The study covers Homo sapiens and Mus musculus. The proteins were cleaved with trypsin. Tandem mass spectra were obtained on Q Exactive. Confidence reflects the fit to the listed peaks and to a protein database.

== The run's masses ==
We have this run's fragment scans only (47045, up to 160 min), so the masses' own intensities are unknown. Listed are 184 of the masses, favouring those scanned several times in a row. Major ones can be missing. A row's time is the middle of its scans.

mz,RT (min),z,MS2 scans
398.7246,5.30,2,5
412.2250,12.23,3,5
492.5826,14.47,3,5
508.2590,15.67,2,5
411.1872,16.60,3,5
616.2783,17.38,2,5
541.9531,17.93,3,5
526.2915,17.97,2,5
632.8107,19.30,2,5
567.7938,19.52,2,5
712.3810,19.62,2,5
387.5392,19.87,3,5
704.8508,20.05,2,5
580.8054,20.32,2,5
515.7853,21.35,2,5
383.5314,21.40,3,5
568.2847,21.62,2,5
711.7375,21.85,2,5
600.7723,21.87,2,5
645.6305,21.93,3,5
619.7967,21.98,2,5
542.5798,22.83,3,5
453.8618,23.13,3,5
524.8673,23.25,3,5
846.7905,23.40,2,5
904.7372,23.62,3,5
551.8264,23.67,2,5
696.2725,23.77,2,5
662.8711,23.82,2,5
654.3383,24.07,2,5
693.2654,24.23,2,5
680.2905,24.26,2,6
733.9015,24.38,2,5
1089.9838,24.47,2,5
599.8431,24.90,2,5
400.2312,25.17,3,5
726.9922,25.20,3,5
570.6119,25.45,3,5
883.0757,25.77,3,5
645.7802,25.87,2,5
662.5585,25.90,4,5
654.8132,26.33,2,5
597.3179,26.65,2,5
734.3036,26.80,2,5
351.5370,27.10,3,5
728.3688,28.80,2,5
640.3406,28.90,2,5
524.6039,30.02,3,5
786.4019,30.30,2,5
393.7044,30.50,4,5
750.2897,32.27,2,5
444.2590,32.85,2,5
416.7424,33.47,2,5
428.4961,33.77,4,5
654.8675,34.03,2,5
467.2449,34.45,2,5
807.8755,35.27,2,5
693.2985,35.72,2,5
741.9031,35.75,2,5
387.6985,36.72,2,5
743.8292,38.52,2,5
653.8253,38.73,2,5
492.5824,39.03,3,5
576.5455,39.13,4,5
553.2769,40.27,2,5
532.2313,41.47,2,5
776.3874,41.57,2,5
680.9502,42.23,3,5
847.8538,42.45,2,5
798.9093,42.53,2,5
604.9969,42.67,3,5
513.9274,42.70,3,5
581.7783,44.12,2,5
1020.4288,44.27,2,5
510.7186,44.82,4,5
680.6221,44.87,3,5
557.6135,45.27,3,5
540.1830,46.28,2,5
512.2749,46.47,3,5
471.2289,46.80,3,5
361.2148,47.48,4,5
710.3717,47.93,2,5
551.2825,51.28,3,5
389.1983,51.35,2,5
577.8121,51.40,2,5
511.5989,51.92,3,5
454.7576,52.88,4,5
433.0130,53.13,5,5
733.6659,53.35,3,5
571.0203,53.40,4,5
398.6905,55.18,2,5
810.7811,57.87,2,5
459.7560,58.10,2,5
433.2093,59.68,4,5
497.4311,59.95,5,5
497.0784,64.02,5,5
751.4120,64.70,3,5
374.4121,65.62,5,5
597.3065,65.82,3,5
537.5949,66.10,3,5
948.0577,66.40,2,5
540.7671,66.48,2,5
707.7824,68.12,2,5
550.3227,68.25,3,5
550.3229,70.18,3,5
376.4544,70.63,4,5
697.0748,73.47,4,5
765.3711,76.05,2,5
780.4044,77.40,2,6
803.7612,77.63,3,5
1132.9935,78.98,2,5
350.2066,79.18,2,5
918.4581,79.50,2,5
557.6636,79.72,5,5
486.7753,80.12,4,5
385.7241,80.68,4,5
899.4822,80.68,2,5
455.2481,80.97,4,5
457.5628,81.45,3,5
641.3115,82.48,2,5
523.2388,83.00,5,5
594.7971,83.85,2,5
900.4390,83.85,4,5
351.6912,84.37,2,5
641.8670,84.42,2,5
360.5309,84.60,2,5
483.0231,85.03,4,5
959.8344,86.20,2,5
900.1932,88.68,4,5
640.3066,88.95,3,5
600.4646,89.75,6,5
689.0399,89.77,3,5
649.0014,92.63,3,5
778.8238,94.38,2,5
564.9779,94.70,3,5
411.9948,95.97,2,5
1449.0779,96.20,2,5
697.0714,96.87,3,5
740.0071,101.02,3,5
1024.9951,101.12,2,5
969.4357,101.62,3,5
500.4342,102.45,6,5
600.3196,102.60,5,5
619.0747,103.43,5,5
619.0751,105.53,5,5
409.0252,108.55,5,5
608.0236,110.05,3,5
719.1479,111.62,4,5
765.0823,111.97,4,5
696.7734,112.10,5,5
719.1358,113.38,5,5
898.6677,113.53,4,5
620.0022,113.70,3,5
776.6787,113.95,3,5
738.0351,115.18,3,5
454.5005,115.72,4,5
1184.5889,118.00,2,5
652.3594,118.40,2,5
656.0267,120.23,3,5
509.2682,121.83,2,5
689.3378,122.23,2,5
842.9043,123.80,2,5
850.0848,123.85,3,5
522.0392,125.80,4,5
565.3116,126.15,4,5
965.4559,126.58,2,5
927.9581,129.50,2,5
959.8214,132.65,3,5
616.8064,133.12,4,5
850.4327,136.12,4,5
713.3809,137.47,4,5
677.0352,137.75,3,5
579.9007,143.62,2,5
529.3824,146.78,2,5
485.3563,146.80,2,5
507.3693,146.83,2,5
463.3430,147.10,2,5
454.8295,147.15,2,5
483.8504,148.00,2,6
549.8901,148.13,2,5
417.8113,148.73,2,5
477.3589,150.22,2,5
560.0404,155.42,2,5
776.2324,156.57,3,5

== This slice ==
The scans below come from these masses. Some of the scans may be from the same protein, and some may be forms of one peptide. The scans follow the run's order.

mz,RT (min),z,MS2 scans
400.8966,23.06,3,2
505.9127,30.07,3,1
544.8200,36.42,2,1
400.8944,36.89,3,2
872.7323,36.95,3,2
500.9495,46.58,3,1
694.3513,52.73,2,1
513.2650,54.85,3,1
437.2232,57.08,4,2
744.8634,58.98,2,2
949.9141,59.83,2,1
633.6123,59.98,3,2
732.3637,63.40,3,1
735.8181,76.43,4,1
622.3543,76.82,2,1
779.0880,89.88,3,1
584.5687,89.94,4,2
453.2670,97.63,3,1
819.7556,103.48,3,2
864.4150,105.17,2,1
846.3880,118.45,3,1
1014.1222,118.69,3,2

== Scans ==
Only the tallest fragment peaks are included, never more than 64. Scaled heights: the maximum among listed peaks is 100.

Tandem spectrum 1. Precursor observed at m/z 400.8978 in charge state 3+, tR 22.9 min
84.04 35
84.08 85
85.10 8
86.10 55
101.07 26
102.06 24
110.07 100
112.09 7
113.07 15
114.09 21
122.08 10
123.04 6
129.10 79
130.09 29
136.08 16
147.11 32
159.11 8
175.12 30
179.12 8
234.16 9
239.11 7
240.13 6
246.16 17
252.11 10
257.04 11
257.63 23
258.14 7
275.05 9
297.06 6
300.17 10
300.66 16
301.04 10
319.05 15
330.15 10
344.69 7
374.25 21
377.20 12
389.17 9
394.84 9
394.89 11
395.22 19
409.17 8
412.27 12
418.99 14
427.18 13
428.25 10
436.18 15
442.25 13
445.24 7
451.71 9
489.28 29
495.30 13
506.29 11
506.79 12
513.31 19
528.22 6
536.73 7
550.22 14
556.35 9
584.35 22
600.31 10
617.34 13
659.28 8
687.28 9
First choice: ARLATAQDKAR
Match probability: 99%
Ion assignments:
84.04 35 imm(Q-NH3)
84.08 85 imm(K-NH3)
85.10 8 none
86.10 55 imm(L/I)
101.07 26 imm(Q)
102.06 24 none
110.07 100 none
112.09 7 imm(R-NH3)
113.07 15 none
114.09 21 none
122.08 10 none
123.04 6 none
129.10 79 none
130.09 29 none
136.08 16 none
147.11 32 none
159.11 8 none
175.12 30 y1
179.12 8 y3-NH3^2
234.16 9 none
239.11 7 none
240.13 6 none
246.16 17 y2
252.11 10 none
257.04 11 none
257.63 23 none
258.14 7 none
275.05 9 none
297.06 6 none
300.17 10 y5-H2O^2
300.66 16 y5-NH3^2
301.04 10 none
319.05 15 none
330.15 10 none
344.69 7 y6^2
374.25 21 y3
377.20 12 none
389.17 9 none
394.84 9 none
394.89 11 parent-H2O^3
395.22 19 parent-NH3^3
409.17 8 none
412.27 12 b4
418.99 14 none
427.18 13 none
428.25 10 none
436.18 15 none
442.25 13 none
445.24 7 none
451.71 9 none
489.28 29 y4
495.30 13 b5-H2O
506.29 11 none
506.79 12 none
513.31 19 b5
528.22 6 none
536.73 7 none
550.22 14 none
556.35 9 a6
584.35 22 b6
600.31 10 y5-NH3
617.34 13 y5
659.28 8 none
687.28 9 none

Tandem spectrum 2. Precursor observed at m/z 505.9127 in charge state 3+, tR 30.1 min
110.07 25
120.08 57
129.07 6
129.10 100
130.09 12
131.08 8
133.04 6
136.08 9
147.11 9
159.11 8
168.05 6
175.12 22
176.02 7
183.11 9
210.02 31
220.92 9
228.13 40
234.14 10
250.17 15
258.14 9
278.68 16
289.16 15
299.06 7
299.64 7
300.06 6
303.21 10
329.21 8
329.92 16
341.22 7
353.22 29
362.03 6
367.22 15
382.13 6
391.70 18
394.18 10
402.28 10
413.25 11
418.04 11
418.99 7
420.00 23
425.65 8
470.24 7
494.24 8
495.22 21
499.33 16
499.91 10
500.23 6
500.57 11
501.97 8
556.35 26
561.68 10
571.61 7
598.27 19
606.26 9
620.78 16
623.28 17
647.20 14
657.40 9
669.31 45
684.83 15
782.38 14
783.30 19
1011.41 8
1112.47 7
First choice: FKKTEVC(+57.02)QTC(+57.02)SK
Match probability: 99%
Ion assignments:
110.07 25 none
120.08 57 imm(F)
129.07 6 none
129.10 100 y1-H2O
130.09 12 y1-NH3
131.08 8 none
133.04 6 imm(C(cam))
136.08 9 none
147.11 9 y1
159.11 8 none
168.05 6 none
175.12 22 none
176.02 7 none
183.11 9 none
210.02 31 none
220.92 9 none
228.13 40 none
234.14 10 y2
250.17 15 none
258.14 9 none
278.68 16 none
289.16 15 none
299.06 7 none
299.64 7 none
300.06 6 none
303.21 10 none
329.21 8 none
329.92 16 none
341.22 7 none
353.22 29 none
362.03 6 none
367.22 15 b6^2
382.13 6 none
391.70 18 none
394.18 10 y3
402.28 10 none
413.25 11 none
418.04 11 none
418.99 7 none
420.00 23 none
425.65 8 none
470.24 7 none
494.24 8 none
495.22 21 y4
499.33 16 none
499.91 10 parent-H2O^3
500.23 6 parent-NH3^3
500.57 11 none
501.97 8 none
556.35 26 none
561.68 10 none
571.61 7 none
598.27 19 none
606.26 9 y5-NH3
620.78 16 y10^2
623.28 17 y5
647.20 14 none
657.40 9 none
669.31 45 none
684.83 15 y11^2
782.38 14 none
783.30 19 y6
1011.41 8 y8
1112.47 7 y9

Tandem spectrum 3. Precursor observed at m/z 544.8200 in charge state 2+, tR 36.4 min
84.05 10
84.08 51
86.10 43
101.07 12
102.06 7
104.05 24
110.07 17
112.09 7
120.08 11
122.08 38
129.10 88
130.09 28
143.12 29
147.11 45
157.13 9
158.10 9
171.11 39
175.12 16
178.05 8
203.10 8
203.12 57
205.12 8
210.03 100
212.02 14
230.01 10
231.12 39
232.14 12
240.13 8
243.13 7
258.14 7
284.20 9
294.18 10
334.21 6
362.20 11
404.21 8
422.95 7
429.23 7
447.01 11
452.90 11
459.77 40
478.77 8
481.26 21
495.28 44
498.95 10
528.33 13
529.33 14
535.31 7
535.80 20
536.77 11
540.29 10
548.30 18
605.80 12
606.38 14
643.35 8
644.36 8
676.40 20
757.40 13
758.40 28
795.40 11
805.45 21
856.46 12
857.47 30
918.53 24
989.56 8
First choice: VALEKSVSQK
Match probability: 99%
Ion assignments:
84.05 10 imm(E-H2O)
84.08 51 imm(K-NH3)
86.10 43 imm(L/I)
101.07 12 imm(Q)
102.06 7 imm(E)
104.05 24 none
110.07 17 none
112.09 7 none
120.08 11 none
122.08 38 none
129.10 88 y1-H2O
130.09 28 y1-NH3
143.12 29 a2
147.11 45 y1
157.13 9 none
158.10 9 none
171.11 39 b2
175.12 16 none
178.05 8 none
203.10 8 none
203.12 57 none
205.12 8 none
210.03 100 none
212.02 14 none
230.01 10 none
231.12 39 none
232.14 12 none
240.13 8 none
243.13 7 none
258.14 7 y2-NH3
284.20 9 b3
294.18 10 none
334.21 6 none
362.20 11 y3
404.21 8 none
422.95 7 none
429.23 7 none
447.01 11 none
452.90 11 none
459.77 40 y8^2
478.77 8 none
481.26 21 none
495.28 44 y9^2
498.95 10 none
528.33 13 none
529.33 14 none
535.31 7 none
535.80 20 none
536.77 11 none
540.29 10 none
548.30 18 y5
605.80 12 none
606.38 14 none
643.35 8 none
644.36 8 none
676.40 20 y6
757.40 13 none
758.40 28 none
795.40 11 none
805.45 21 y7
856.46 12 none
857.47 30 none
918.53 24 y8
989.56 8 y9

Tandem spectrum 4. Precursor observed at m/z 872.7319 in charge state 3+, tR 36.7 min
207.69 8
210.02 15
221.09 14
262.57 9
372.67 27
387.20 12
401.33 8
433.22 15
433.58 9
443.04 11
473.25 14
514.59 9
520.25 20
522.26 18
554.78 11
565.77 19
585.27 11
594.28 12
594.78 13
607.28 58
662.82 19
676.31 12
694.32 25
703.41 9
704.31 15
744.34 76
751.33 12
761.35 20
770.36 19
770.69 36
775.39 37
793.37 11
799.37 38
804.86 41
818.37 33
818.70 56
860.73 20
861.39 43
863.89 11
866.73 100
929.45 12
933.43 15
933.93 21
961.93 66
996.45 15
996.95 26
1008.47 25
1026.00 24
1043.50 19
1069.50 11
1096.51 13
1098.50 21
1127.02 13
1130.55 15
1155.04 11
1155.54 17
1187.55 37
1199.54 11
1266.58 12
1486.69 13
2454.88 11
First choice: YGSGGGSKGGSISGGGYGSGGGKHSSGGGSR
Match probability: 99%
Ion assignments:
207.69 8 none
210.02 15 none
221.09 14 b2
262.57 9 none
372.67 27 y8^2
387.20 12 none
401.33 8 none
433.22 15 y5
433.58 9 none
443.04 11 none
473.25 14 none
514.59 9 none
520.25 20 y6
522.26 18 y12^2
554.78 11 none
565.77 19 y13^2
585.27 11 y14-H2O^2
594.28 12 y14^2
594.78 13 y14^2 iso1
607.28 58 y7
662.82 19 none
676.31 12 b8-H2O
694.32 25 b8
703.41 9 none
704.31 15 y16^2
744.34 76 y8
751.33 12 b9
761.35 20 y18^2
770.36 19 y28^3
770.69 36 y28^3 iso1
775.39 37 none
793.37 11 none
799.37 38 y29^3
804.86 41 y19^2
818.37 33 y30^3
818.70 56 y30^3 iso1
860.73 20 none
861.39 43 y20^2
863.89 11 b22-H2O^2
866.73 100 parent-H2O^3
929.45 12 y10
933.43 15 y22^2
933.93 21 y22^2 iso1
961.93 66 y23^2
996.45 15 b24-H2O^2
996.95 26 b24-NH3^2
1008.47 25 b12
1026.00 24 y24^2
1043.50 19 y12
1069.50 11 y25^2
1096.51 13 none
1098.50 21 none
1127.02 13 none
1130.55 15 y13
1155.04 11 y28^2
1155.54 17 y28^2 iso1
1187.55 37 y14
1199.54 11 none
1266.58 12 b16
1486.69 13 b18
2454.88 11 none

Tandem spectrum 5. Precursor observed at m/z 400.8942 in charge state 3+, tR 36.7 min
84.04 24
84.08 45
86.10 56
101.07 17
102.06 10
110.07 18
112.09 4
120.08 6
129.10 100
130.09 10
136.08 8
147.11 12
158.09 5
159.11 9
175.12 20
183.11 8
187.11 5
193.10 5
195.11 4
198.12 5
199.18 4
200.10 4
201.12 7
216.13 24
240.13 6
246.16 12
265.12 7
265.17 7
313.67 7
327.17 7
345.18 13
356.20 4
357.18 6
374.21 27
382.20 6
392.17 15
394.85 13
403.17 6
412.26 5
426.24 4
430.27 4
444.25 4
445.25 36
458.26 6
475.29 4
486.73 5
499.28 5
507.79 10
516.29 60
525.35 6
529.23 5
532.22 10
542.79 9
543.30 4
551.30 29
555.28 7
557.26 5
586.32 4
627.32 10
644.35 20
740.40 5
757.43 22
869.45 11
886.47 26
First choice: SLGSVQLINNR
Match probability: 95%
Ion assignments:
84.04 24 imm(Q-NH3)
84.08 45 none
86.10 56 imm(L/I)
101.07 17 imm(Q)
102.06 10 none
110.07 18 none
112.09 4 imm(R-NH3)
120.08 6 none
129.10 100 none
130.09 10 none
136.08 8 none
147.11 12 none
158.09 5 y1-NH3
159.11 9 none
175.12 20 y1
183.11 8 b2-H2O
187.11 5 none
193.10 5 none
195.11 4 none
198.12 5 none
199.18 4 none
200.10 4 none
201.12 7 b2
216.13 24 none
240.13 6 b3-H2O
246.16 12 none
265.12 7 none
265.17 7 none
313.67 7 none
327.17 7 b4-H2O
345.18 13 b4
356.20 4 none
357.18 6 none
374.21 27 none
382.20 6 none
392.17 15 none
394.85 13 none
403.17 6 none
412.26 5 none
426.24 4 b5-H2O
430.27 4 none
444.25 4 b5
445.25 36 none
458.26 6 none
475.29 4 none
486.73 5 none
499.28 5 none
507.79 10 none
516.29 60 y4
525.35 6 none
529.23 5 none
532.22 10 none
542.79 9 none
543.30 4 none
551.30 29 none
555.28 7 b6-NH3
557.26 5 none
586.32 4 none
627.32 10 none
644.35 20 none
740.40 5 y6-NH3
757.43 22 y6
869.45 11 none
886.47 26 none

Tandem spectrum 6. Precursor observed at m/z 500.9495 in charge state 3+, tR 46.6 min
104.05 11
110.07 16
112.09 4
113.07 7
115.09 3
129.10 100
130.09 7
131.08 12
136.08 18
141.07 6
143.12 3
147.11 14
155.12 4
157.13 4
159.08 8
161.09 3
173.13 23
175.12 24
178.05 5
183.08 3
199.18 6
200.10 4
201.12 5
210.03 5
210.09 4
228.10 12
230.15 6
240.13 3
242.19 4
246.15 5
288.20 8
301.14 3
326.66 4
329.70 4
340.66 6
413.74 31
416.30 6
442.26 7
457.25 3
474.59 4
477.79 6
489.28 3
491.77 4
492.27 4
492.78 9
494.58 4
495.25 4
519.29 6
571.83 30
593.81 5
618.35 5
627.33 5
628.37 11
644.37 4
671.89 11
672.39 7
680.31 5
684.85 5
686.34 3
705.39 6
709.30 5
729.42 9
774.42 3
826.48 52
First choice: GTSISTKPPLTKDR
Match probability: 99%
Ion assignments:
104.05 11 none
110.07 16 none
112.09 4 imm(R-NH3)
113.07 7 none
115.09 3 none
129.10 100 none
130.09 7 none
131.08 12 a2
136.08 18 none
141.07 6 b2-H2O
143.12 3 none
147.11 14 none
155.12 4 none
157.13 4 none
159.08 8 b2
161.09 3 none
173.13 23 none
175.12 24 y1
178.05 5 none
183.08 3 none
199.18 6 none
200.10 4 none
201.12 5 none
210.03 5 none
210.09 4 none
228.10 12 b3-H2O
230.15 6 none
240.13 3 none
242.19 4 none
246.15 5 none
288.20 8 none
301.14 3 none
326.66 4 none
329.70 4 none
340.66 6 none
413.74 31 y7^2
416.30 6 none
442.26 7 none
457.25 3 none
474.59 4 none
477.79 6 y8^2
489.28 3 none
491.77 4 b10^2
492.27 4 none
492.78 9 none
494.58 4 none
495.25 4 none
519.29 6 y4
571.83 30 y10^2
593.81 5 none
618.35 5 none
627.33 5 none
628.37 11 y11^2
644.37 4 none
671.89 11 y12^2
672.39 7 none
680.31 5 none
684.85 5 none
686.34 3 none
705.39 6 none
709.30 5 none
729.42 9 y6
774.42 3 none
826.48 52 y7

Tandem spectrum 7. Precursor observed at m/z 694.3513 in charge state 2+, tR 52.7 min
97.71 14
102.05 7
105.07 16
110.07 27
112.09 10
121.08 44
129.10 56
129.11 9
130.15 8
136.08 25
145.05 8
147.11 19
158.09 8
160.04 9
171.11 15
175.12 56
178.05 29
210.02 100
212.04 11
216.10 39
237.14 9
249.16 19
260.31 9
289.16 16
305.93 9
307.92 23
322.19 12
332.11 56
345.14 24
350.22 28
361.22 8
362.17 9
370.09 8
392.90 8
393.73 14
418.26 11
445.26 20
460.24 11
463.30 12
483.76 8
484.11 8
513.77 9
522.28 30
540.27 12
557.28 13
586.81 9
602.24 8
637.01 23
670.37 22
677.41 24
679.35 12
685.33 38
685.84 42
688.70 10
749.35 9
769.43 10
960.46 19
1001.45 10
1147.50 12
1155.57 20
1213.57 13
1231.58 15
First choice: SQEQEVLERGGR
Match probability: 99%
Ion assignments:
97.71 14 none
102.05 7 imm(E)
105.07 16 none
110.07 27 none
112.09 10 imm(R-NH3)
121.08 44 none
129.10 56 none
129.11 9 imm(R)
130.15 8 none
136.08 25 none
145.05 8 none
147.11 19 none
158.09 8 y1-NH3
160.04 9 none
171.11 15 none
175.12 56 y1
178.05 29 none
210.02 100 none
212.04 11 none
216.10 39 b2
237.14 9 none
249.16 19 none
260.31 9 none
289.16 16 y3
305.93 9 none
307.92 23 none
322.19 12 none
332.11 56 none
345.14 24 b3
350.22 28 none
361.22 8 none
362.17 9 none
370.09 8 none
392.90 8 none
393.73 14 y7^2
418.26 11 none
445.26 20 y4
460.24 11 none
463.30 12 none
483.76 8 none
484.11 8 none
513.77 9 y9-NH3^2
522.28 30 y9^2
540.27 12 none
557.28 13 y5-NH3
586.81 9 y10^2
602.24 8 b5
637.01 23 none
670.37 22 y6-NH3
677.41 24 none
679.35 12 none
685.33 38 none
685.84 42 parent-NH3^2
688.70 10 none
749.35 9 none
769.43 10 y7-NH3
960.46 19 none
1001.45 10 none
1147.50 12 none
1155.57 20 y10-NH3
1213.57 13 b11
1231.58 15 none

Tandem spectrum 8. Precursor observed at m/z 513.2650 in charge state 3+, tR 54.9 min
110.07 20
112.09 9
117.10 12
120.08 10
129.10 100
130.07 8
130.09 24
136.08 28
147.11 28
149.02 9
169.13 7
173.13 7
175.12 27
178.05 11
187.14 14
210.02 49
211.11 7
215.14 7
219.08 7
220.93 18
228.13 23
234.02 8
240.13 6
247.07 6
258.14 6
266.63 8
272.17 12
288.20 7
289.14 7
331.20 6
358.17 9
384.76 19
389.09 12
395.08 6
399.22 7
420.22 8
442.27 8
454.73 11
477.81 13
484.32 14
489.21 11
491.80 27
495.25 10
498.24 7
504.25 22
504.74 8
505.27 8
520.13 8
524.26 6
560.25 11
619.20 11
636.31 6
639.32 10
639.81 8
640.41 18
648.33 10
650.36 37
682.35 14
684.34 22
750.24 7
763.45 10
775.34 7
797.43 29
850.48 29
First choice: GGKDMAQSIYRPSK
Match probability: 99%
Ion assignments:
110.07 20 none
112.09 9 imm(R-NH3)
117.10 12 none
120.08 10 none
129.10 100 y1-H2O
130.07 8 none
130.09 24 y1-NH3
136.08 28 imm(Y)
147.11 28 y1
149.02 9 none
169.13 7 none
173.13 7 none
175.12 27 none
178.05 11 none
187.14 14 none
210.02 49 none
211.11 7 none
215.14 7 none
219.08 7 none
220.93 18 none
228.13 23 none
234.02 8 none
240.13 6 none
247.07 6 none
258.14 6 none
266.63 8 none
272.17 12 none
288.20 7 none
289.14 7 none
331.20 6 y3
358.17 9 b4
384.76 19 none
389.09 12 none
395.08 6 none
399.22 7 none
420.22 8 none
442.27 8 none
454.73 11 none
477.81 13 none
484.32 14 none
489.21 11 b5
491.80 27 none
495.25 10 none
498.24 7 none
504.25 22 internal YRPS
504.74 8 none
505.27 8 none
520.13 8 none
524.26 6 none
560.25 11 b6
619.20 11 none
636.31 6 none
639.32 10 y11-H2O^2
639.81 8 y11-NH3^2
640.41 18 none
648.33 10 y11^2
650.36 37 y5
682.35 14 none
684.34 22 none
750.24 7 none
763.45 10 y6
775.34 7 b8
797.43 29 none
850.48 29 y7

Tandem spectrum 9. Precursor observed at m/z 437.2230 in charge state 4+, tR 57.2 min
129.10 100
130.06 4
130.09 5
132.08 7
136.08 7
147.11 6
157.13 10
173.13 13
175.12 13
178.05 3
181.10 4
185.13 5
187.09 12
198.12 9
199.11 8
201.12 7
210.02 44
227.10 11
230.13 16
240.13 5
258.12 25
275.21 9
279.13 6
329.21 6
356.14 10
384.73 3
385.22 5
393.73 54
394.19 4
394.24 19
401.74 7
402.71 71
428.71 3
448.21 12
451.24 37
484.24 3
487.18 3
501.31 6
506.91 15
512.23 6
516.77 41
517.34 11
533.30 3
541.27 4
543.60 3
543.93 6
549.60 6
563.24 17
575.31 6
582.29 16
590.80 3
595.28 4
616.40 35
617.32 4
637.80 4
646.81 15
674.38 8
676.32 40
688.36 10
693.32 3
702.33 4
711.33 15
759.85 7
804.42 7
First choice: VKPEEMMDERPKTR
Match probability: 99%
Ion assignments:
129.10 100 none
130.06 4 none
130.09 5 none
132.08 7 none
136.08 7 none
147.11 6 none
157.13 10 none
173.13 13 none
175.12 13 y1
178.05 3 none
181.10 4 none
185.13 5 none
187.09 12 none
198.12 9 none
199.11 8 none
201.12 7 none
210.02 44 none
227.10 11 none
230.13 16 none
240.13 5 none
258.12 25 none
275.21 9 none
279.13 6 none
329.21 6 y5^2
356.14 10 internal PEE
384.73 3 y6-H2O^2
385.22 5 y6-NH3^2
393.73 54 y6^2
394.19 4 none
394.24 19 none
401.74 7 none
402.71 71 none
428.71 3 none
448.21 12 none
451.24 37 y7^2
484.24 3 internal KPEE
487.18 3 internal PEEM
501.31 6 y4
506.91 15 y12^3
512.23 6 none
516.77 41 y8^2
517.34 11 none
533.30 3 none
541.27 4 none
543.60 3 none
543.93 6 none
549.60 6 y13^3
563.24 17 none
575.31 6 none
582.29 16 y9^2
590.80 3 none
595.28 4 none
616.40 35 none
617.32 4 none
637.80 4 y10-H2O^2
646.81 15 y10^2
674.38 8 none
676.32 40 none
688.36 10 none
693.32 3 none
702.33 4 y11-H2O^2
711.33 15 y11^2
759.85 7 y12^2
804.42 7 none

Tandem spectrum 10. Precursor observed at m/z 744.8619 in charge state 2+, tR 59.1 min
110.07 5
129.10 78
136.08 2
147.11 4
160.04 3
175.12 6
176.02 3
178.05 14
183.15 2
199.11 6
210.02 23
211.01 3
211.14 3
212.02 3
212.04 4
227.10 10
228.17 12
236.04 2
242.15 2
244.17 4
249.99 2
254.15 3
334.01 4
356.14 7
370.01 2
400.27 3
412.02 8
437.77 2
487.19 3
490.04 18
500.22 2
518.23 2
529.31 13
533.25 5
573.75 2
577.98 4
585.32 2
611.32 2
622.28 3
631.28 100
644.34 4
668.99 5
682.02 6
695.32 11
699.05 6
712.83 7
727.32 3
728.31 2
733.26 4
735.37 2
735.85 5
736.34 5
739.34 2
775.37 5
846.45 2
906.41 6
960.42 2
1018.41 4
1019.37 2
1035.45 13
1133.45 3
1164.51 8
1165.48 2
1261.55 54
Compared with scan 9, the neutral mass is about 257.15 Da lighter. Shifted by that mass, divided by the ion's charge: that scan's y4 to 244.17 (y2 here), y10^2 to 518.23 (y8^2 here), y12^2 to 631.28 (y10^2 here).
First choice: VKPEEMMDERPK
Match probability: 99%
Ion assignments:
110.07 5 none
129.10 78 y1-H2O
136.08 2 none
147.11 4 y1
160.04 3 none
175.12 6 none
176.02 3 none
178.05 14 none
183.15 2 none
199.11 6 internal PE-CO
210.02 23 none
211.01 3 none
211.14 3 b2-NH3
212.02 3 none
212.04 4 none
227.10 10 internal PE
228.17 12 b2
236.04 2 none
242.15 2 none
244.17 4 y2
249.99 2 none
254.15 3 none
334.01 4 none
356.14 7 internal PEE
370.01 2 none
400.27 3 y3
412.02 8 none
437.77 2 none
487.19 3 internal PEEM
490.04 18 none
500.22 2 none
518.23 2 y8^2
529.31 13 y4
533.25 5 none
573.75 2 y9-H2O^2
577.98 4 none
585.32 2 none
611.32 2 none
622.28 3 y10-H2O^2
631.28 100 y10^2
644.34 4 y5
668.99 5 none
682.02 6 none
695.32 11 y11^2
699.05 6 none
712.83 7 none
727.32 3 none
728.31 2 none
733.26 4 internal PEEMMD
735.37 2 none
735.85 5 parent-H2O^2
736.34 5 parent-NH3^2
739.34 2 none
775.37 5 y6
846.45 2 none
906.41 6 y7
960.42 2 b8
1018.41 4 none
1019.37 2 none
1035.45 13 y8
1133.45 3 none
1164.51 8 y9
1165.48 2 none
1261.55 54 y10

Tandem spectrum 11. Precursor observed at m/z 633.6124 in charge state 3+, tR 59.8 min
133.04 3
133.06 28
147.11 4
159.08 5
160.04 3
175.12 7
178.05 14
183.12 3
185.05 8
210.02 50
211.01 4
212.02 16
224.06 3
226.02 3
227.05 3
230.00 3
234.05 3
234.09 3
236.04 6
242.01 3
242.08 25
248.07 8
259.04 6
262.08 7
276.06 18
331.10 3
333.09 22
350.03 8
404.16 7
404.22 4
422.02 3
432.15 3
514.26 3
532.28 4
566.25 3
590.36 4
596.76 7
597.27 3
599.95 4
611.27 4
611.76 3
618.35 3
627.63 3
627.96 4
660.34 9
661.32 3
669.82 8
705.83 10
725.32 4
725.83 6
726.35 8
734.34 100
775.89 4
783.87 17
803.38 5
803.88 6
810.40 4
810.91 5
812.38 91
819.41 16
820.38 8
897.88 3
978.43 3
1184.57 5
First choice: DC(+57.02)GVGFREGTC(+57.02)GAQTQR
Match probability: 99%
Ion assignments:
133.04 3 imm(C(cam))
133.06 28 none
147.11 4 none
159.08 5 internal GT
160.04 3 none
175.12 7 y1
178.05 14 none
183.12 3 none
185.05 8 none
210.02 50 none
211.01 4 none
212.02 16 none
224.06 3 none
226.02 3 none
227.05 3 none
230.00 3 none
234.05 3 none
234.09 3 internal TC(+57.02)-CO
236.04 6 none
242.01 3 none
242.08 25 none
248.07 8 a2
259.04 6 none
262.08 7 internal TC(+57.02)
276.06 18 b2
331.10 3 none
333.09 22 b3
350.03 8 none
404.16 7 a4
404.22 4 y3
422.02 3 none
432.15 3 b4
514.26 3 none
532.28 4 y4
566.25 3 none
590.36 4 none
596.76 7 none
597.27 3 none
599.95 4 none
611.27 4 none
611.76 3 none
618.35 3 none
627.63 3 none
627.96 4 none
660.34 9 y6
661.32 3 none
669.82 8 none
705.83 10 y12^2
725.32 4 none
725.83 6 y13-NH3^2
726.35 8 none
734.34 100 y13^2
775.89 4 none
783.87 17 y14^2
803.38 5 y15-H2O^2
803.88 6 y15-NH3^2
810.40 4 none
810.91 5 none
812.38 91 y15^2
819.41 16 none
820.38 8 none
897.88 3 none
978.43 3 none
1184.57 5 none

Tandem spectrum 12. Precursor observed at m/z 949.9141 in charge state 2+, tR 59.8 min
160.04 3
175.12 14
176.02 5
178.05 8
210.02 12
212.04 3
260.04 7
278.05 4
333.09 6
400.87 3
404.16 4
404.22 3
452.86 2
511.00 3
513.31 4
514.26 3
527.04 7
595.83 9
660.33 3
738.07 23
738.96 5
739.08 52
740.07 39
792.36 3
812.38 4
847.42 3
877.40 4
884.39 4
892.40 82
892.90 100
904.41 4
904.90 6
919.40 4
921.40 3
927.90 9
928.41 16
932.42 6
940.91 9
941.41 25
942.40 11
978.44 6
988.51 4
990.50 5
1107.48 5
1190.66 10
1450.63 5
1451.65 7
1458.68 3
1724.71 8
Same neutral mass as scan 11, in a different charge state and at about the same time. The peaks in common include scan 11's b3, y1, y3, y6 and y15^2.
First choice: DC(+57.02)GVGFREGTC(+57.02)GAQTQR
Match probability: 99%
Ion assignments:
160.04 3 none
175.12 14 y1
176.02 5 none
178.05 8 none
210.02 12 none
212.04 3 none
260.04 7 none
278.05 4 none
333.09 6 b3
400.87 3 none
404.16 4 none
404.22 3 y3
452.86 2 none
511.00 3 none
513.31 4 none
514.26 3 none
527.04 7 none
595.83 9 none
660.33 3 y6
738.07 23 none
738.96 5 none
739.08 52 none
740.07 39 none
792.36 3 none
812.38 4 y15^2
847.42 3 none
877.40 4 none
884.39 4 none
892.40 82 y16^2
892.90 100 y16^2 iso1
904.41 4 none
904.90 6 none
919.40 4 none
921.40 3 b8
927.90 9 none
928.41 16 none
932.42 6 none
940.91 9 parent-H2O^2
941.41 25 parent-NH3^2
942.40 11 none
978.44 6 y9
988.51 4 none
990.50 5 none
1107.48 5 y10
1190.66 10 none
1450.63 5 none
1451.65 7 none
1458.68 3 none
1724.71 8 b16

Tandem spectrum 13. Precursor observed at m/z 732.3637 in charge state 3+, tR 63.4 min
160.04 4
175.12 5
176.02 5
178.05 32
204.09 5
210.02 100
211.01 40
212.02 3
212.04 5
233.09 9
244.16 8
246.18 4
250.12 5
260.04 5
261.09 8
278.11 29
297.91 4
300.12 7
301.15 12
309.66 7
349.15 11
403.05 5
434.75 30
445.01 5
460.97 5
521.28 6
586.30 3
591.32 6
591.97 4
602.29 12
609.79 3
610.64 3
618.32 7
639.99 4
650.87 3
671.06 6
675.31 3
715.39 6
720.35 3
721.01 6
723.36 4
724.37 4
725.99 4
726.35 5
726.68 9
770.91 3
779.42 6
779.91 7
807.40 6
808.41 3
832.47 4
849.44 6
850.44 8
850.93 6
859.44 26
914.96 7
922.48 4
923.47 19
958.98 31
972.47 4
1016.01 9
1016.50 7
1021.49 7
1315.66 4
First choice: YNAQC(+57.02)QETIRVTKPC(+57.02)TPK via the M+1 peak
Match probability: 99%
Ion assignments:
160.04 4 none
175.12 5 none
176.02 5 none
178.05 32 none
204.09 5 none
210.02 100 none
211.01 40 none
212.02 3 none
212.04 5 none
233.09 9 none
244.16 8 y2
246.18 4 none
250.12 5 a2
260.04 5 none
261.09 8 b2-NH3
278.11 29 b2
297.91 4 none
300.12 7 none
301.15 12 none
309.66 7 none
349.15 11 b3
403.05 5 none
434.75 30 none
445.01 5 none
460.97 5 none
521.28 6 none
586.30 3 none
591.32 6 none
591.97 4 none
602.29 12 y5
609.79 3 none
610.64 3 none
618.32 7 none
639.99 4 none
650.87 3 y11^2
671.06 6 none
675.31 3 none
715.39 6 y12^2
720.35 3 none
721.01 6 none
723.36 4 none
724.37 4 none
725.99 4 none
726.35 5 parent-NH3^3
726.68 9 parent-NH3^3 iso1
770.91 3 y13-NH3^2
779.42 6 y13^2
779.91 7 y13^2 iso1
807.40 6 none
808.41 3 none
832.47 4 none
849.44 6 none
850.44 8 y14-H2O^2
850.93 6 y14-NH3^2
859.44 26 y14^2
914.96 7 y15-NH3^2
922.48 4 none
923.47 19 y15^2
958.98 31 y16^2
972.47 4 none
1016.01 9 y17^2
1016.50 7 none
1021.49 7 none
1315.66 4 none

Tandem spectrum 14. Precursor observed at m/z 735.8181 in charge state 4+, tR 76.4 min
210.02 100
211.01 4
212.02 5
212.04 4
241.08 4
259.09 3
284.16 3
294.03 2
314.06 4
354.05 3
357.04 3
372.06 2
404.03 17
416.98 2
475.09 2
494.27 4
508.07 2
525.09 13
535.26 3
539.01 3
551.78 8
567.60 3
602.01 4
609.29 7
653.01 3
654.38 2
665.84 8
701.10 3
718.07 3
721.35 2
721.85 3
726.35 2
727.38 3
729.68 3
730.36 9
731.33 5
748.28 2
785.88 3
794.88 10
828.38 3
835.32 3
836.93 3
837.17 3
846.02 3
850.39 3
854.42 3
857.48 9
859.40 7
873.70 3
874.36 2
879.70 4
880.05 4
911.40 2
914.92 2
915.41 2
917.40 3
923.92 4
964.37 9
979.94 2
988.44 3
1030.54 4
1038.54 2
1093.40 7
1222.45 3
First choice: no reliable match

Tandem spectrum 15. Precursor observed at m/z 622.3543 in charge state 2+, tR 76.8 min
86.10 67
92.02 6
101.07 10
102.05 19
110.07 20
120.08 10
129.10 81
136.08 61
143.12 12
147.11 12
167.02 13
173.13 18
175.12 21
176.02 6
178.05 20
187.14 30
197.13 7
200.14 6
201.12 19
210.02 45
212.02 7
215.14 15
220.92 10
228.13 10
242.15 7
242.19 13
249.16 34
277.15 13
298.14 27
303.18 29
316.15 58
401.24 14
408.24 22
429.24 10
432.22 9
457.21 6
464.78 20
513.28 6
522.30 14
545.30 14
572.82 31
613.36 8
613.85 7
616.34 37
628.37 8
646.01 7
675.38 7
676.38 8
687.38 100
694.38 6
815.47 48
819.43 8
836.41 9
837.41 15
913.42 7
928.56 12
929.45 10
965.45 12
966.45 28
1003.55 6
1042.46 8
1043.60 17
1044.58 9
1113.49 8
First choice: VTDLKAALEQR
Match probability: 99%
Ion assignments:
86.10 67 imm(L/I)
92.02 6 none
101.07 10 imm(Q)
102.05 19 imm(E)
110.07 20 none
120.08 10 none
129.10 81 none
136.08 61 none
143.12 12 none
147.11 12 none
167.02 13 none
173.13 18 a2
175.12 21 y1
176.02 6 none
178.05 20 none
187.14 30 none
197.13 7 none
200.14 6 internal KA
201.12 19 b2
210.02 45 none
212.02 7 none
215.14 15 none
220.92 10 none
228.13 10 none
242.15 7 none
242.19 13 internal LK
249.16 34 none
277.15 13 none
298.14 27 b3-H2O
303.18 29 y2
316.15 58 b3
401.24 14 a4
408.24 22 y7^2
429.24 10 b4
432.22 9 y3
457.21 6 none
464.78 20 y8^2
513.28 6 none
522.30 14 y9^2
545.30 14 y4
572.82 31 y10^2
613.36 8 none
613.85 7 none
616.34 37 y5
628.37 8 b6
646.01 7 none
675.38 7 none
676.38 8 none
687.38 100 y6
694.38 6 none
815.47 48 y7
819.43 8 none
836.41 9 none
837.41 15 none
913.42 7 none
928.56 12 y8
929.45 10 none
965.45 12 none
966.45 28 none
1003.55 6 none
1042.46 8 none
1043.60 17 none
1044.58 9 none
1113.49 8 none

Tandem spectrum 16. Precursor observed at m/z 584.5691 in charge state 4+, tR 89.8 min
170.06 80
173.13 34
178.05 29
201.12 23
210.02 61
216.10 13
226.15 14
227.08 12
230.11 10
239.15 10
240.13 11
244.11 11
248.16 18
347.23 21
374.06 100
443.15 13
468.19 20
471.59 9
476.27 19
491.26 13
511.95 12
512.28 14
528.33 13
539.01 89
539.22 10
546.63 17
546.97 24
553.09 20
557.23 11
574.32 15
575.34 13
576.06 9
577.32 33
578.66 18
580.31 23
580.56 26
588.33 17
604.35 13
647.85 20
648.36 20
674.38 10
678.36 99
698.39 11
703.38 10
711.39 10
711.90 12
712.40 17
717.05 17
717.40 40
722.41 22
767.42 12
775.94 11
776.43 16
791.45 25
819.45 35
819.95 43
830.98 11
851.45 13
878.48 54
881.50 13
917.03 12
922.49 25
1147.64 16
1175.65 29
First choice: WGASTATTQKKPSISITTESLK
Match probability: 99%
Ion assignments:
170.06 80 none
173.13 34 none
178.05 29 none
201.12 23 none
210.02 61 none
216.10 13 internal GAS
226.15 14 none
227.08 12 none
230.11 10 none
239.15 10 none
240.13 11 none
244.11 11 b2
248.16 18 none
347.23 21 y3
374.06 100 none
443.15 13 none
468.19 20 none
471.59 9 none
476.27 19 y4
491.26 13 none
511.95 12 none
512.28 14 none
528.33 13 none
539.01 89 none
539.22 10 none
546.63 17 none
546.97 24 none
553.09 20 none
557.23 11 none
574.32 15 none
575.34 13 none
576.06 9 none
577.32 33 y5
578.66 18 none
580.31 23 parent-NH3^4
580.56 26 parent-NH3^4 iso1
588.33 17 y11^2
604.35 13 none
647.85 20 none
648.36 20 none
674.38 10 y19^3
678.36 99 y6
698.39 11 none
703.38 10 none
711.39 10 none
711.90 12 none
712.40 17 none
717.05 17 y21^3
717.40 40 none
722.41 22 none
767.42 12 none
775.94 11 none
776.43 16 none
791.45 25 y7
819.45 35 none
819.95 43 none
830.98 11 y15^2
851.45 13 none
878.48 54 y8
881.50 13 y16^2
917.03 12 y17^2
922.49 25 none
1147.64 16 none
1175.65 29 y11

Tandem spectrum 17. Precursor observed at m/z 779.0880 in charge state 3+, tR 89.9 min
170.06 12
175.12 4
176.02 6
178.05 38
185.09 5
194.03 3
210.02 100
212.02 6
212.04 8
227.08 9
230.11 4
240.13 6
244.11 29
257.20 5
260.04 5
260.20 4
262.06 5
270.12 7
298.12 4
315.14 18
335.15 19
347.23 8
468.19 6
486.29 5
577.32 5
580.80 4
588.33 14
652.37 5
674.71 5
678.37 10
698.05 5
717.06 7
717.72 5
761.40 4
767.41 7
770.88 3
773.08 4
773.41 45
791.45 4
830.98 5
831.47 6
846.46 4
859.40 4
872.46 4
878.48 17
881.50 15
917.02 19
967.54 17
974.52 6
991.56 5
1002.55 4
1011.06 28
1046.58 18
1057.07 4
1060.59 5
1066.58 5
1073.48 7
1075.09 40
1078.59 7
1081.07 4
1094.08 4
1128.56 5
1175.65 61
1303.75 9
The same neutral mass as scan 16, in a different charge state and at about the same time. Shared peaks include scan 16's y7, y8, y11, y11^2, y15^2, y16^2, y17^2 and y21^3.
First choice: WGASTATTQKKPSISITTESLK
Match probability: 99%
Ion assignments:
170.06 12 none
175.12 4 none
176.02 6 none
178.05 38 none
185.09 5 internal PS
194.03 3 none
210.02 100 none
212.02 6 none
212.04 8 none
227.08 9 none
230.11 4 internal TQ
240.13 6 none
244.11 29 b2
257.20 5 internal KK
260.04 5 none
260.20 4 y2
262.06 5 none
270.12 7 none
298.12 4 none
315.14 18 b3
335.15 19 none
347.23 8 y3
468.19 6 none
486.29 5 none
577.32 5 y5
580.80 4 b11^2
588.33 14 y11^2
652.37 5 y12^2
674.71 5 none
678.37 10 y6
698.05 5 y20^3
717.06 7 y21^3
717.72 5 none
761.40 4 none
767.41 7 none
770.88 3 none
773.08 4 parent-H2O^3
773.41 45 parent-NH3^3
791.45 4 y7
830.98 5 y15^2
831.47 6 y15^2 iso1
846.46 4 none
859.40 4 none
872.46 4 none
878.48 17 y8
881.50 15 y16^2
917.02 19 y17^2
967.54 17 y18^2
974.52 6 none
991.56 5 y9
1002.55 4 y19-NH3^2
1011.06 28 y19^2
1046.58 18 y20^2
1057.07 4 none
1060.59 5 y10-H2O
1066.58 5 y21-NH3^2
1073.48 7 none
1075.09 40 y21^2
1078.59 7 y10
1081.07 4 none
1094.08 4 none
1128.56 5 none
1175.65 61 y11
1303.75 9 y12

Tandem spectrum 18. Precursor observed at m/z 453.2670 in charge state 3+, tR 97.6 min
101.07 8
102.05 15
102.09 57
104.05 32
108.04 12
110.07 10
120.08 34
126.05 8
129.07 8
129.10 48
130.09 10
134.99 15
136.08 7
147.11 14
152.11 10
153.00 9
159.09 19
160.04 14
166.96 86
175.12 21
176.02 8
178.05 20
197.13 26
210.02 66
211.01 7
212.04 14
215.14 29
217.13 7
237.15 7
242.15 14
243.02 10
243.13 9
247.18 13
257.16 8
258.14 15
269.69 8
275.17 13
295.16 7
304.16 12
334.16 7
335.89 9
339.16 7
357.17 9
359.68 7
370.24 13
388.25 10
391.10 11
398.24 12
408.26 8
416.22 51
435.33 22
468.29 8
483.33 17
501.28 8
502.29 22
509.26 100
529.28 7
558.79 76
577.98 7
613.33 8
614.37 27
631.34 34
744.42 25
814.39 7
First choice: LKGALMLENLQK
Match probability: 99%
Ion assignments:
101.07 8 imm(Q)
102.05 15 imm(E)
102.09 57 none
104.05 32 imm(M)
108.04 12 none
110.07 10 none
120.08 34 none
126.05 8 none
129.07 8 none
129.10 48 y1-H2O
130.09 10 y1-NH3
134.99 15 none
136.08 7 none
147.11 14 y1
152.11 10 none
153.00 9 none
159.09 19 none
160.04 14 none
166.96 86 none
175.12 21 none
176.02 8 none
178.05 20 none
197.13 26 none
210.02 66 none
211.01 7 none
212.04 14 none
215.14 29 none
217.13 7 none
237.15 7 none
242.15 14 none
243.02 10 none
243.13 9 none
247.18 13 none
257.16 8 y2-H2O
258.14 15 y2-NH3
269.69 8 none
275.17 13 y2
295.16 7 none
304.16 12 none
334.16 7 none
335.89 9 none
339.16 7 none
357.17 9 none
359.68 7 none
370.24 13 b4
388.25 10 y3
391.10 11 none
398.24 12 none
408.26 8 none
416.22 51 none
435.33 22 none
468.29 8 none
483.33 17 b5
501.28 8 none
502.29 22 y4
509.26 100 none
529.28 7 none
558.79 76 none
577.98 7 none
613.33 8 y5-H2O
614.37 27 b6
631.34 34 y5
744.42 25 y6
814.39 7 none

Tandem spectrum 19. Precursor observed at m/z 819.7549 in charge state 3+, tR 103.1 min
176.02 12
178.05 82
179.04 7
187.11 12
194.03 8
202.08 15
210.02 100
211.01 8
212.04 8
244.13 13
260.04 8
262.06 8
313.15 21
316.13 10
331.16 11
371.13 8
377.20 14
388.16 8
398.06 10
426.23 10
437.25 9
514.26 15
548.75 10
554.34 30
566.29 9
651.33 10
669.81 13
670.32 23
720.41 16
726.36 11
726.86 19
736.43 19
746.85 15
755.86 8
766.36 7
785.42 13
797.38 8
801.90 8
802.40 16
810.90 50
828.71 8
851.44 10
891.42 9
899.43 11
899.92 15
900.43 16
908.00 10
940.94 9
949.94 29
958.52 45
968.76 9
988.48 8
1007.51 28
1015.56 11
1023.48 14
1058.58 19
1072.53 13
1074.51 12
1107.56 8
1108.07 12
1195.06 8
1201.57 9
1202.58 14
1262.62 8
First choice: SGVSITIDDPVRTAQVPS(+79.97)PPRGK
Match probability: 90%
Ion assignments:
176.02 12 none
178.05 82 none
179.04 7 none
187.11 12 y2-NH3
194.03 8 none
202.08 15 none
210.02 100 none
211.01 8 none
212.04 8 none
244.13 13 b3
260.04 8 none
262.06 8 none
313.15 21 b4-H2O
316.13 10 none
331.16 11 b4
371.13 8 none
377.20 14 none
388.16 8 none
398.06 10 none
426.23 10 b5-H2O
437.25 9 none
514.26 15 y9-H2O^2
548.75 10 none
554.34 30 y5
566.29 9 none
651.33 10 none
669.81 13 none
670.32 23 none
720.41 16 y7-H3PO4
726.36 11 none
726.86 19 none
736.43 19 y14-H3PO4^2
746.85 15 none
755.86 8 none
766.36 7 none
785.42 13 y14^2
797.38 8 none
801.90 8 none
802.40 16 none
810.90 50 none
828.71 8 none
851.44 10 y16-H3PO4^2
891.42 9 none
899.43 11 none
899.92 15 none
900.43 16 y16^2
908.00 10 y17-H3PO4^2
940.94 9 none
949.94 29 none
958.52 45 y18-H3PO4^2
968.76 9 none
988.48 8 none
1007.51 28 y18^2
1015.56 11 none
1023.48 14 none
1058.58 19 y20-H3PO4^2
1072.53 13 none
1074.51 12 none
1107.56 8 y20^2
1108.07 12 y20^2 iso1
1195.06 8 none
1201.57 9 none
1202.58 14 none
1262.62 8 none

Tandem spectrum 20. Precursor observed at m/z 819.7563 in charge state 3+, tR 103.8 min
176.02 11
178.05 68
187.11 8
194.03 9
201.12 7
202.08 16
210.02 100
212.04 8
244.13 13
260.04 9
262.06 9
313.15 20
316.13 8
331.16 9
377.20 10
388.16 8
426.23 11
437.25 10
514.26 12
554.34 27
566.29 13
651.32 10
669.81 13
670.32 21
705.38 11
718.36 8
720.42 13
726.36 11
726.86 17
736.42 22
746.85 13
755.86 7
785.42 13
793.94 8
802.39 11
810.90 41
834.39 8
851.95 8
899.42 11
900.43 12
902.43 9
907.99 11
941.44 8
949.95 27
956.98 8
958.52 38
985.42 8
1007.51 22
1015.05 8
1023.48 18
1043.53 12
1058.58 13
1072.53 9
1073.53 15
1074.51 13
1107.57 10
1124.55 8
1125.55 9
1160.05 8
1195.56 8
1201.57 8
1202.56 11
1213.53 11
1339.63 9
The same precursor as scan 19. Recurring here: scan 19's b3, b4, y5, y14^2, y18^2 and y20^2.
First choice: SGVSITIDDPVRTAQVPS(+79.97)PPRGK
Match probability: 85%
Ion assignments:
176.02 11 none
178.05 68 none
187.11 8 y2-NH3
194.03 9 none
201.12 7 none
202.08 16 none
210.02 100 none
212.04 8 none
244.13 13 b3
260.04 9 none
262.06 9 none
313.15 20 b4-H2O
316.13 8 none
331.16 9 b4
377.20 10 none
388.16 8 none
426.23 11 b5-H2O
437.25 10 none
514.26 12 y9-H2O^2
554.34 27 y5
566.29 13 none
651.32 10 none
669.81 13 none
670.32 21 none
705.38 11 none
718.36 8 none
720.42 13 y7-H3PO4
726.36 11 none
726.86 17 none
736.42 22 y14-H3PO4^2
746.85 13 none
755.86 7 none
785.42 13 y14^2
793.94 8 y15-H3PO4^2
802.39 11 none
810.90 41 none
834.39 8 none
851.95 8 none
899.42 11 none
900.43 12 none
902.43 9 none
907.99 11 y17-H3PO4^2
941.44 8 none
949.95 27 none
956.98 8 y17^2
958.52 38 y18-H3PO4^2
985.42 8 none
1007.51 22 y18^2
1015.05 8 y19-H3PO4^2
1023.48 18 none
1043.53 12 none
1058.58 13 y20-H3PO4^2
1072.53 9 none
1073.53 15 none
1074.51 13 none
1107.57 10 y20^2
1124.55 8 none
1125.55 9 none
1160.05 8 none
1195.56 8 none
1201.57 8 none
1202.56 11 none
1213.53 11 none
1339.63 9 none

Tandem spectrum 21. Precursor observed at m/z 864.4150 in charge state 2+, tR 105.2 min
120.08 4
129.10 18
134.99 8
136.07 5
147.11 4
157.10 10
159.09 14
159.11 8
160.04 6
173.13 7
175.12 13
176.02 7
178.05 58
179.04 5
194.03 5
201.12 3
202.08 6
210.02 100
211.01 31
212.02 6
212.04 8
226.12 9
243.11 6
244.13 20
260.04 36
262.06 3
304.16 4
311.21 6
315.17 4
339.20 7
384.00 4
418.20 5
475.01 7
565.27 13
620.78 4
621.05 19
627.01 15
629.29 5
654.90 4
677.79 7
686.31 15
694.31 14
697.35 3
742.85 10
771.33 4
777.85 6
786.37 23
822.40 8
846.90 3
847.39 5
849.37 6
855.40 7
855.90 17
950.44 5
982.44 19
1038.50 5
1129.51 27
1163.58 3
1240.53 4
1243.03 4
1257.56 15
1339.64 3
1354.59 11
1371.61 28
First choice: GVSINQFC(+57.02)KEFNER
Match probability: 99%
Ion assignments:
120.08 4 imm(F)
129.10 18 a2
134.99 8 none
136.07 5 none
147.11 4 none
157.10 10 b2
159.09 14 none
159.11 8 none
160.04 6 none
173.13 7 internal SI-CO
175.12 13 y1
176.02 7 none
178.05 58 none
179.04 5 none
194.03 5 none
201.12 3 internal SI
202.08 6 none
210.02 100 none
211.01 31 none
212.02 6 none
212.04 8 none
226.12 9 b3-H2O
243.11 6 internal NQ
244.13 20 b3
260.04 36 none
262.06 3 none
304.16 4 y2
311.21 6 none
315.17 4 internal SIN
339.20 7 b4-H2O
384.00 4 none
418.20 5 y3
475.01 7 none
565.27 13 y4
620.78 4 y9-NH3^2
621.05 19 none
627.01 15 none
629.29 5 y9^2
654.90 4 none
677.79 7 y10-NH3^2
686.31 15 y10^2
694.31 14 y5
697.35 3 none
742.85 10 y11^2
771.33 4 none
777.85 6 y12-NH3^2
786.37 23 y12^2
822.40 8 y6
846.90 3 none
847.39 5 none
849.37 6 none
855.40 7 parent-H2O^2
855.90 17 parent-NH3^2
950.44 5 none
982.44 19 y7
1038.50 5 none
1129.51 27 y8
1163.58 3 none
1240.53 4 y9-NH3
1243.03 4 none
1257.56 15 y9
1339.64 3 none
1354.59 11 y10-NH3
1371.61 28 y10

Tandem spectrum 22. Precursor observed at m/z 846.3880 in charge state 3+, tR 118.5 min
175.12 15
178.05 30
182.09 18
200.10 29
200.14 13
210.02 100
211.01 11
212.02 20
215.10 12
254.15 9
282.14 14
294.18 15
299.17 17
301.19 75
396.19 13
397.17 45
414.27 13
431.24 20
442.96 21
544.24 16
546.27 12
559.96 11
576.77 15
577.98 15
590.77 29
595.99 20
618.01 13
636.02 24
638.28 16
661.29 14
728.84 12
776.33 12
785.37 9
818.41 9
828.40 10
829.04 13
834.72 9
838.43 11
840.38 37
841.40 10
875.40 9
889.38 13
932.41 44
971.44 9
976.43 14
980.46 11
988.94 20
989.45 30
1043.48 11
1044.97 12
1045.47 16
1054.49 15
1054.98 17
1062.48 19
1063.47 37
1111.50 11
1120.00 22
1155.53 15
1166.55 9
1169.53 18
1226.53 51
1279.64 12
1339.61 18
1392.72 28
First choice: QAVDFLSNEGHIYSTVDDDHFK
Match probability: 99%
Ion assignments:
175.12 15 none
178.05 30 none
182.09 18 b2-H2O
200.10 29 b2
200.14 13 none
210.02 100 none
211.01 11 none
212.02 20 none
215.10 12 internal VD
254.15 9 none
282.14 14 b3-NH3
294.18 15 y2
299.17 17 b3
301.19 75 none
396.19 13 b4-H2O
397.17 45 b4-NH3
414.27 13 none
431.24 20 y3
442.96 21 none
544.24 16 b5-NH3
546.27 12 y4
559.96 11 none
576.77 15 none
577.98 15 none
590.77 29 b11-H2O^2
595.99 20 none
618.01 13 none
636.02 24 none
638.28 16 none
661.29 14 y5
728.84 12 b13-H2O^2
776.33 12 y6
785.37 9 none
818.41 9 none
828.40 10 none
829.04 13 none
834.72 9 none
838.43 11 none
840.38 37 parent-H2O^3
841.40 10 none
875.40 9 y7
889.38 13 none
932.41 44 y16^2
971.44 9 none
976.43 14 y8
980.46 11 y17-NH3^2
988.94 20 y17^2
989.45 30 y17^2 iso1
1043.48 11 b10-H2O
1044.97 12 b19-H2O^2
1045.47 16 y9-H2O
1054.49 15 none
1054.98 17 none
1062.48 19 y18^2
1063.47 37 y9
1111.50 11 y19-NH3^2
1120.00 22 y19^2
1155.53 15 none
1166.55 9 none
1169.53 18 y20^2
1226.53 51 y10
1279.64 12 none
1339.61 18 y11
1392.72 28 none
Likely co-fragmented peptide: WFQQKYDGIILPGK (2+), giving y3 301.19, y4 414.27, b10 1279.64, b11 1392.72

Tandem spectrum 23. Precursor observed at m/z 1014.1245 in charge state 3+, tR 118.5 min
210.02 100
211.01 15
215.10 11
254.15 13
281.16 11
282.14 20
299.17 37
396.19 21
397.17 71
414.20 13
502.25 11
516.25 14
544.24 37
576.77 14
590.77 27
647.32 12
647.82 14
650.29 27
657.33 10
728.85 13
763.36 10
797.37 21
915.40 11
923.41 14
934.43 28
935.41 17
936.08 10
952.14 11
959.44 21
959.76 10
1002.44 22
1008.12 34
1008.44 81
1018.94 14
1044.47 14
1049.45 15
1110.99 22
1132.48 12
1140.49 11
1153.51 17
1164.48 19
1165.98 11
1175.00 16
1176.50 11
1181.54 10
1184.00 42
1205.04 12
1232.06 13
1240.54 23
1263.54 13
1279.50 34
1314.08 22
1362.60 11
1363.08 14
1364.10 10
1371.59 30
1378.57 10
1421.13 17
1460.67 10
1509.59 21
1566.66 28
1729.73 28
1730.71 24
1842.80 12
Compared with scan 22, this peptide measures about 503.21 Da heavier. The peaks in common include scan 22's b3. Shifted by that mass: that scan's y3 to 934.43 (y8 here), y4 to 1049.45 (y9 here), y5 to 1164.48 (y10 here), y9 to 1566.66 (y14 here), y10 to 1729.73 (y15 here).
First choice: QAVDFLSNEGHIYSTVDDDHFKSTDAE
Match probability: 99%
Ion assignments:
210.02 100 none
211.01 15 none
215.10 11 internal VD
254.15 13 none
281.16 11 b3-H2O
282.14 20 b3-NH3
299.17 37 b3
396.19 21 b4-H2O
397.17 71 b4-NH3
414.20 13 b4
502.25 11 none
516.25 14 none
544.24 37 b5-NH3
576.77 14 none
590.77 27 b11-H2O^2
647.32 12 b12-H2O^2
647.82 14 b12-NH3^2
650.29 27 y6
657.33 10 b6-NH3
728.85 13 b13-H2O^2
763.36 10 none
797.37 21 y7
915.40 11 none
923.41 14 none
934.43 28 y8
935.41 17 none
936.08 10 none
952.14 11 none
959.44 21 none
959.76 10 none
1002.44 22 none
1008.12 34 parent-H2O^3
1008.44 81 parent-NH3^3
1018.94 14 y18^2
1044.47 14 b10-NH3
1049.45 15 y9
1110.99 22 none
1132.48 12 none
1140.49 11 y20^2
1153.51 17 none
1164.48 19 y10
1165.98 11 none
1175.00 16 y21-H2O^2
1176.50 11 none
1181.54 10 b11-NH3
1184.00 42 y21^2
1205.04 12 none
1232.06 13 none
1240.54 23 y22^2
1263.54 13 none
1279.50 34 y11
1314.08 22 y23^2
1362.60 11 y24-H2O^2
1363.08 14 y24-NH3^2
1364.10 10 none
1371.59 30 y24^2
1378.57 10 y12
1421.13 17 y25^2
1460.67 10 none
1509.59 21 none
1566.66 28 y14
1729.73 28 y15
1730.71 24 none
1842.80 12 y16

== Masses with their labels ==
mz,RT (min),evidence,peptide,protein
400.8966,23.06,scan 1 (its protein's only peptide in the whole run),ARLATAQDKAR,ABT1 (rests on one peptide)
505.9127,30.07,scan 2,FKKTEVC(+57.02)QTC(+57.02)SK,RBM22
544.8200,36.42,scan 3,VALEKSVSQK,SNW1
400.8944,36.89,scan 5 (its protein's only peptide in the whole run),SLGSVQLINNR,DDX12P (rests on one peptide)
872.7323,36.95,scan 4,YGSGGGSKGGSISGGGYGSGGGKHSSGGGSR,"KRT2 (or a close relative), a contaminant"
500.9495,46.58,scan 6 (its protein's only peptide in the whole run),GTSISTKPPLTKDR,RFC4 (rests on one peptide)
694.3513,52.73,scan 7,SQEQEVLERGGR,ACIN1
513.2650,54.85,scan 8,GGKDMAQSIYRPSK,SNW1
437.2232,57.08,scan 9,VKPEEMMDERPKTR,ACIN1
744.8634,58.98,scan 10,VKPEEMMDERPK,ACIN1
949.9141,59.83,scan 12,DC(+57.02)GVGFREGTC(+57.02)GAQTQR,MDK
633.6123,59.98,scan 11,DC(+57.02)GVGFREGTC(+57.02)GAQTQR,MDK
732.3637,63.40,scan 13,YNAQC(+57.02)QETIRVTKPC(+57.02)TPK via the M+1 peak,MDK
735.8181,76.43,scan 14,unknown,-
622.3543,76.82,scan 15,VTDLKAALEQR,ACIN1
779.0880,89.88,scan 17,WGASTATTQKKPSISITTESLK,ACIN1
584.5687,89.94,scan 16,WGASTATTQKKPSISITTESLK,ACIN1
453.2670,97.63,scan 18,LKGALMLENLQK,ACIN1
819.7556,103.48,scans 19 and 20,SGVSITIDDPVRTAQVPS(+79.97)PPRGK,ACIN1
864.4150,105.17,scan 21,GVSINQFC(+57.02)KEFNER,MRPL11
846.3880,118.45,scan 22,QAVDFLSNEGHIYSTVDDDHFK,RPA2
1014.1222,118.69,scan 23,QAVDFLSNEGHIYSTVDDDHFKSTDAE,RPA2

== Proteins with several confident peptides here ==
- Scans 3 and 8: 2 peptides of SNW domain-containing protein 1 (SNW1, Q13573). These scans cover residues 149-158 and 439-452 of its 536 residues.
- Scans 7, 9, 10, 15, 16, 17, 18, 19 and 20: 7 peptides of Apoptotic chromatin condensation inducer in the nucleus (ACIN1, Q9UKV3). These scans cover residues 77-87, 102-113, 314-339, 851-872 and 987-1009 of its 1341 residues.
- Scans 11, 12 and 13: 2 peptides of Midkine (MDK, P21741). These scans cover residues 51-67 and 112-129 of its 143 residues.
- Scans 22 and 23: 2 peptides of Replication protein A 32 kDa subunit (RPA2, P15927). These scans cover residues 244-270 of its 270 residues.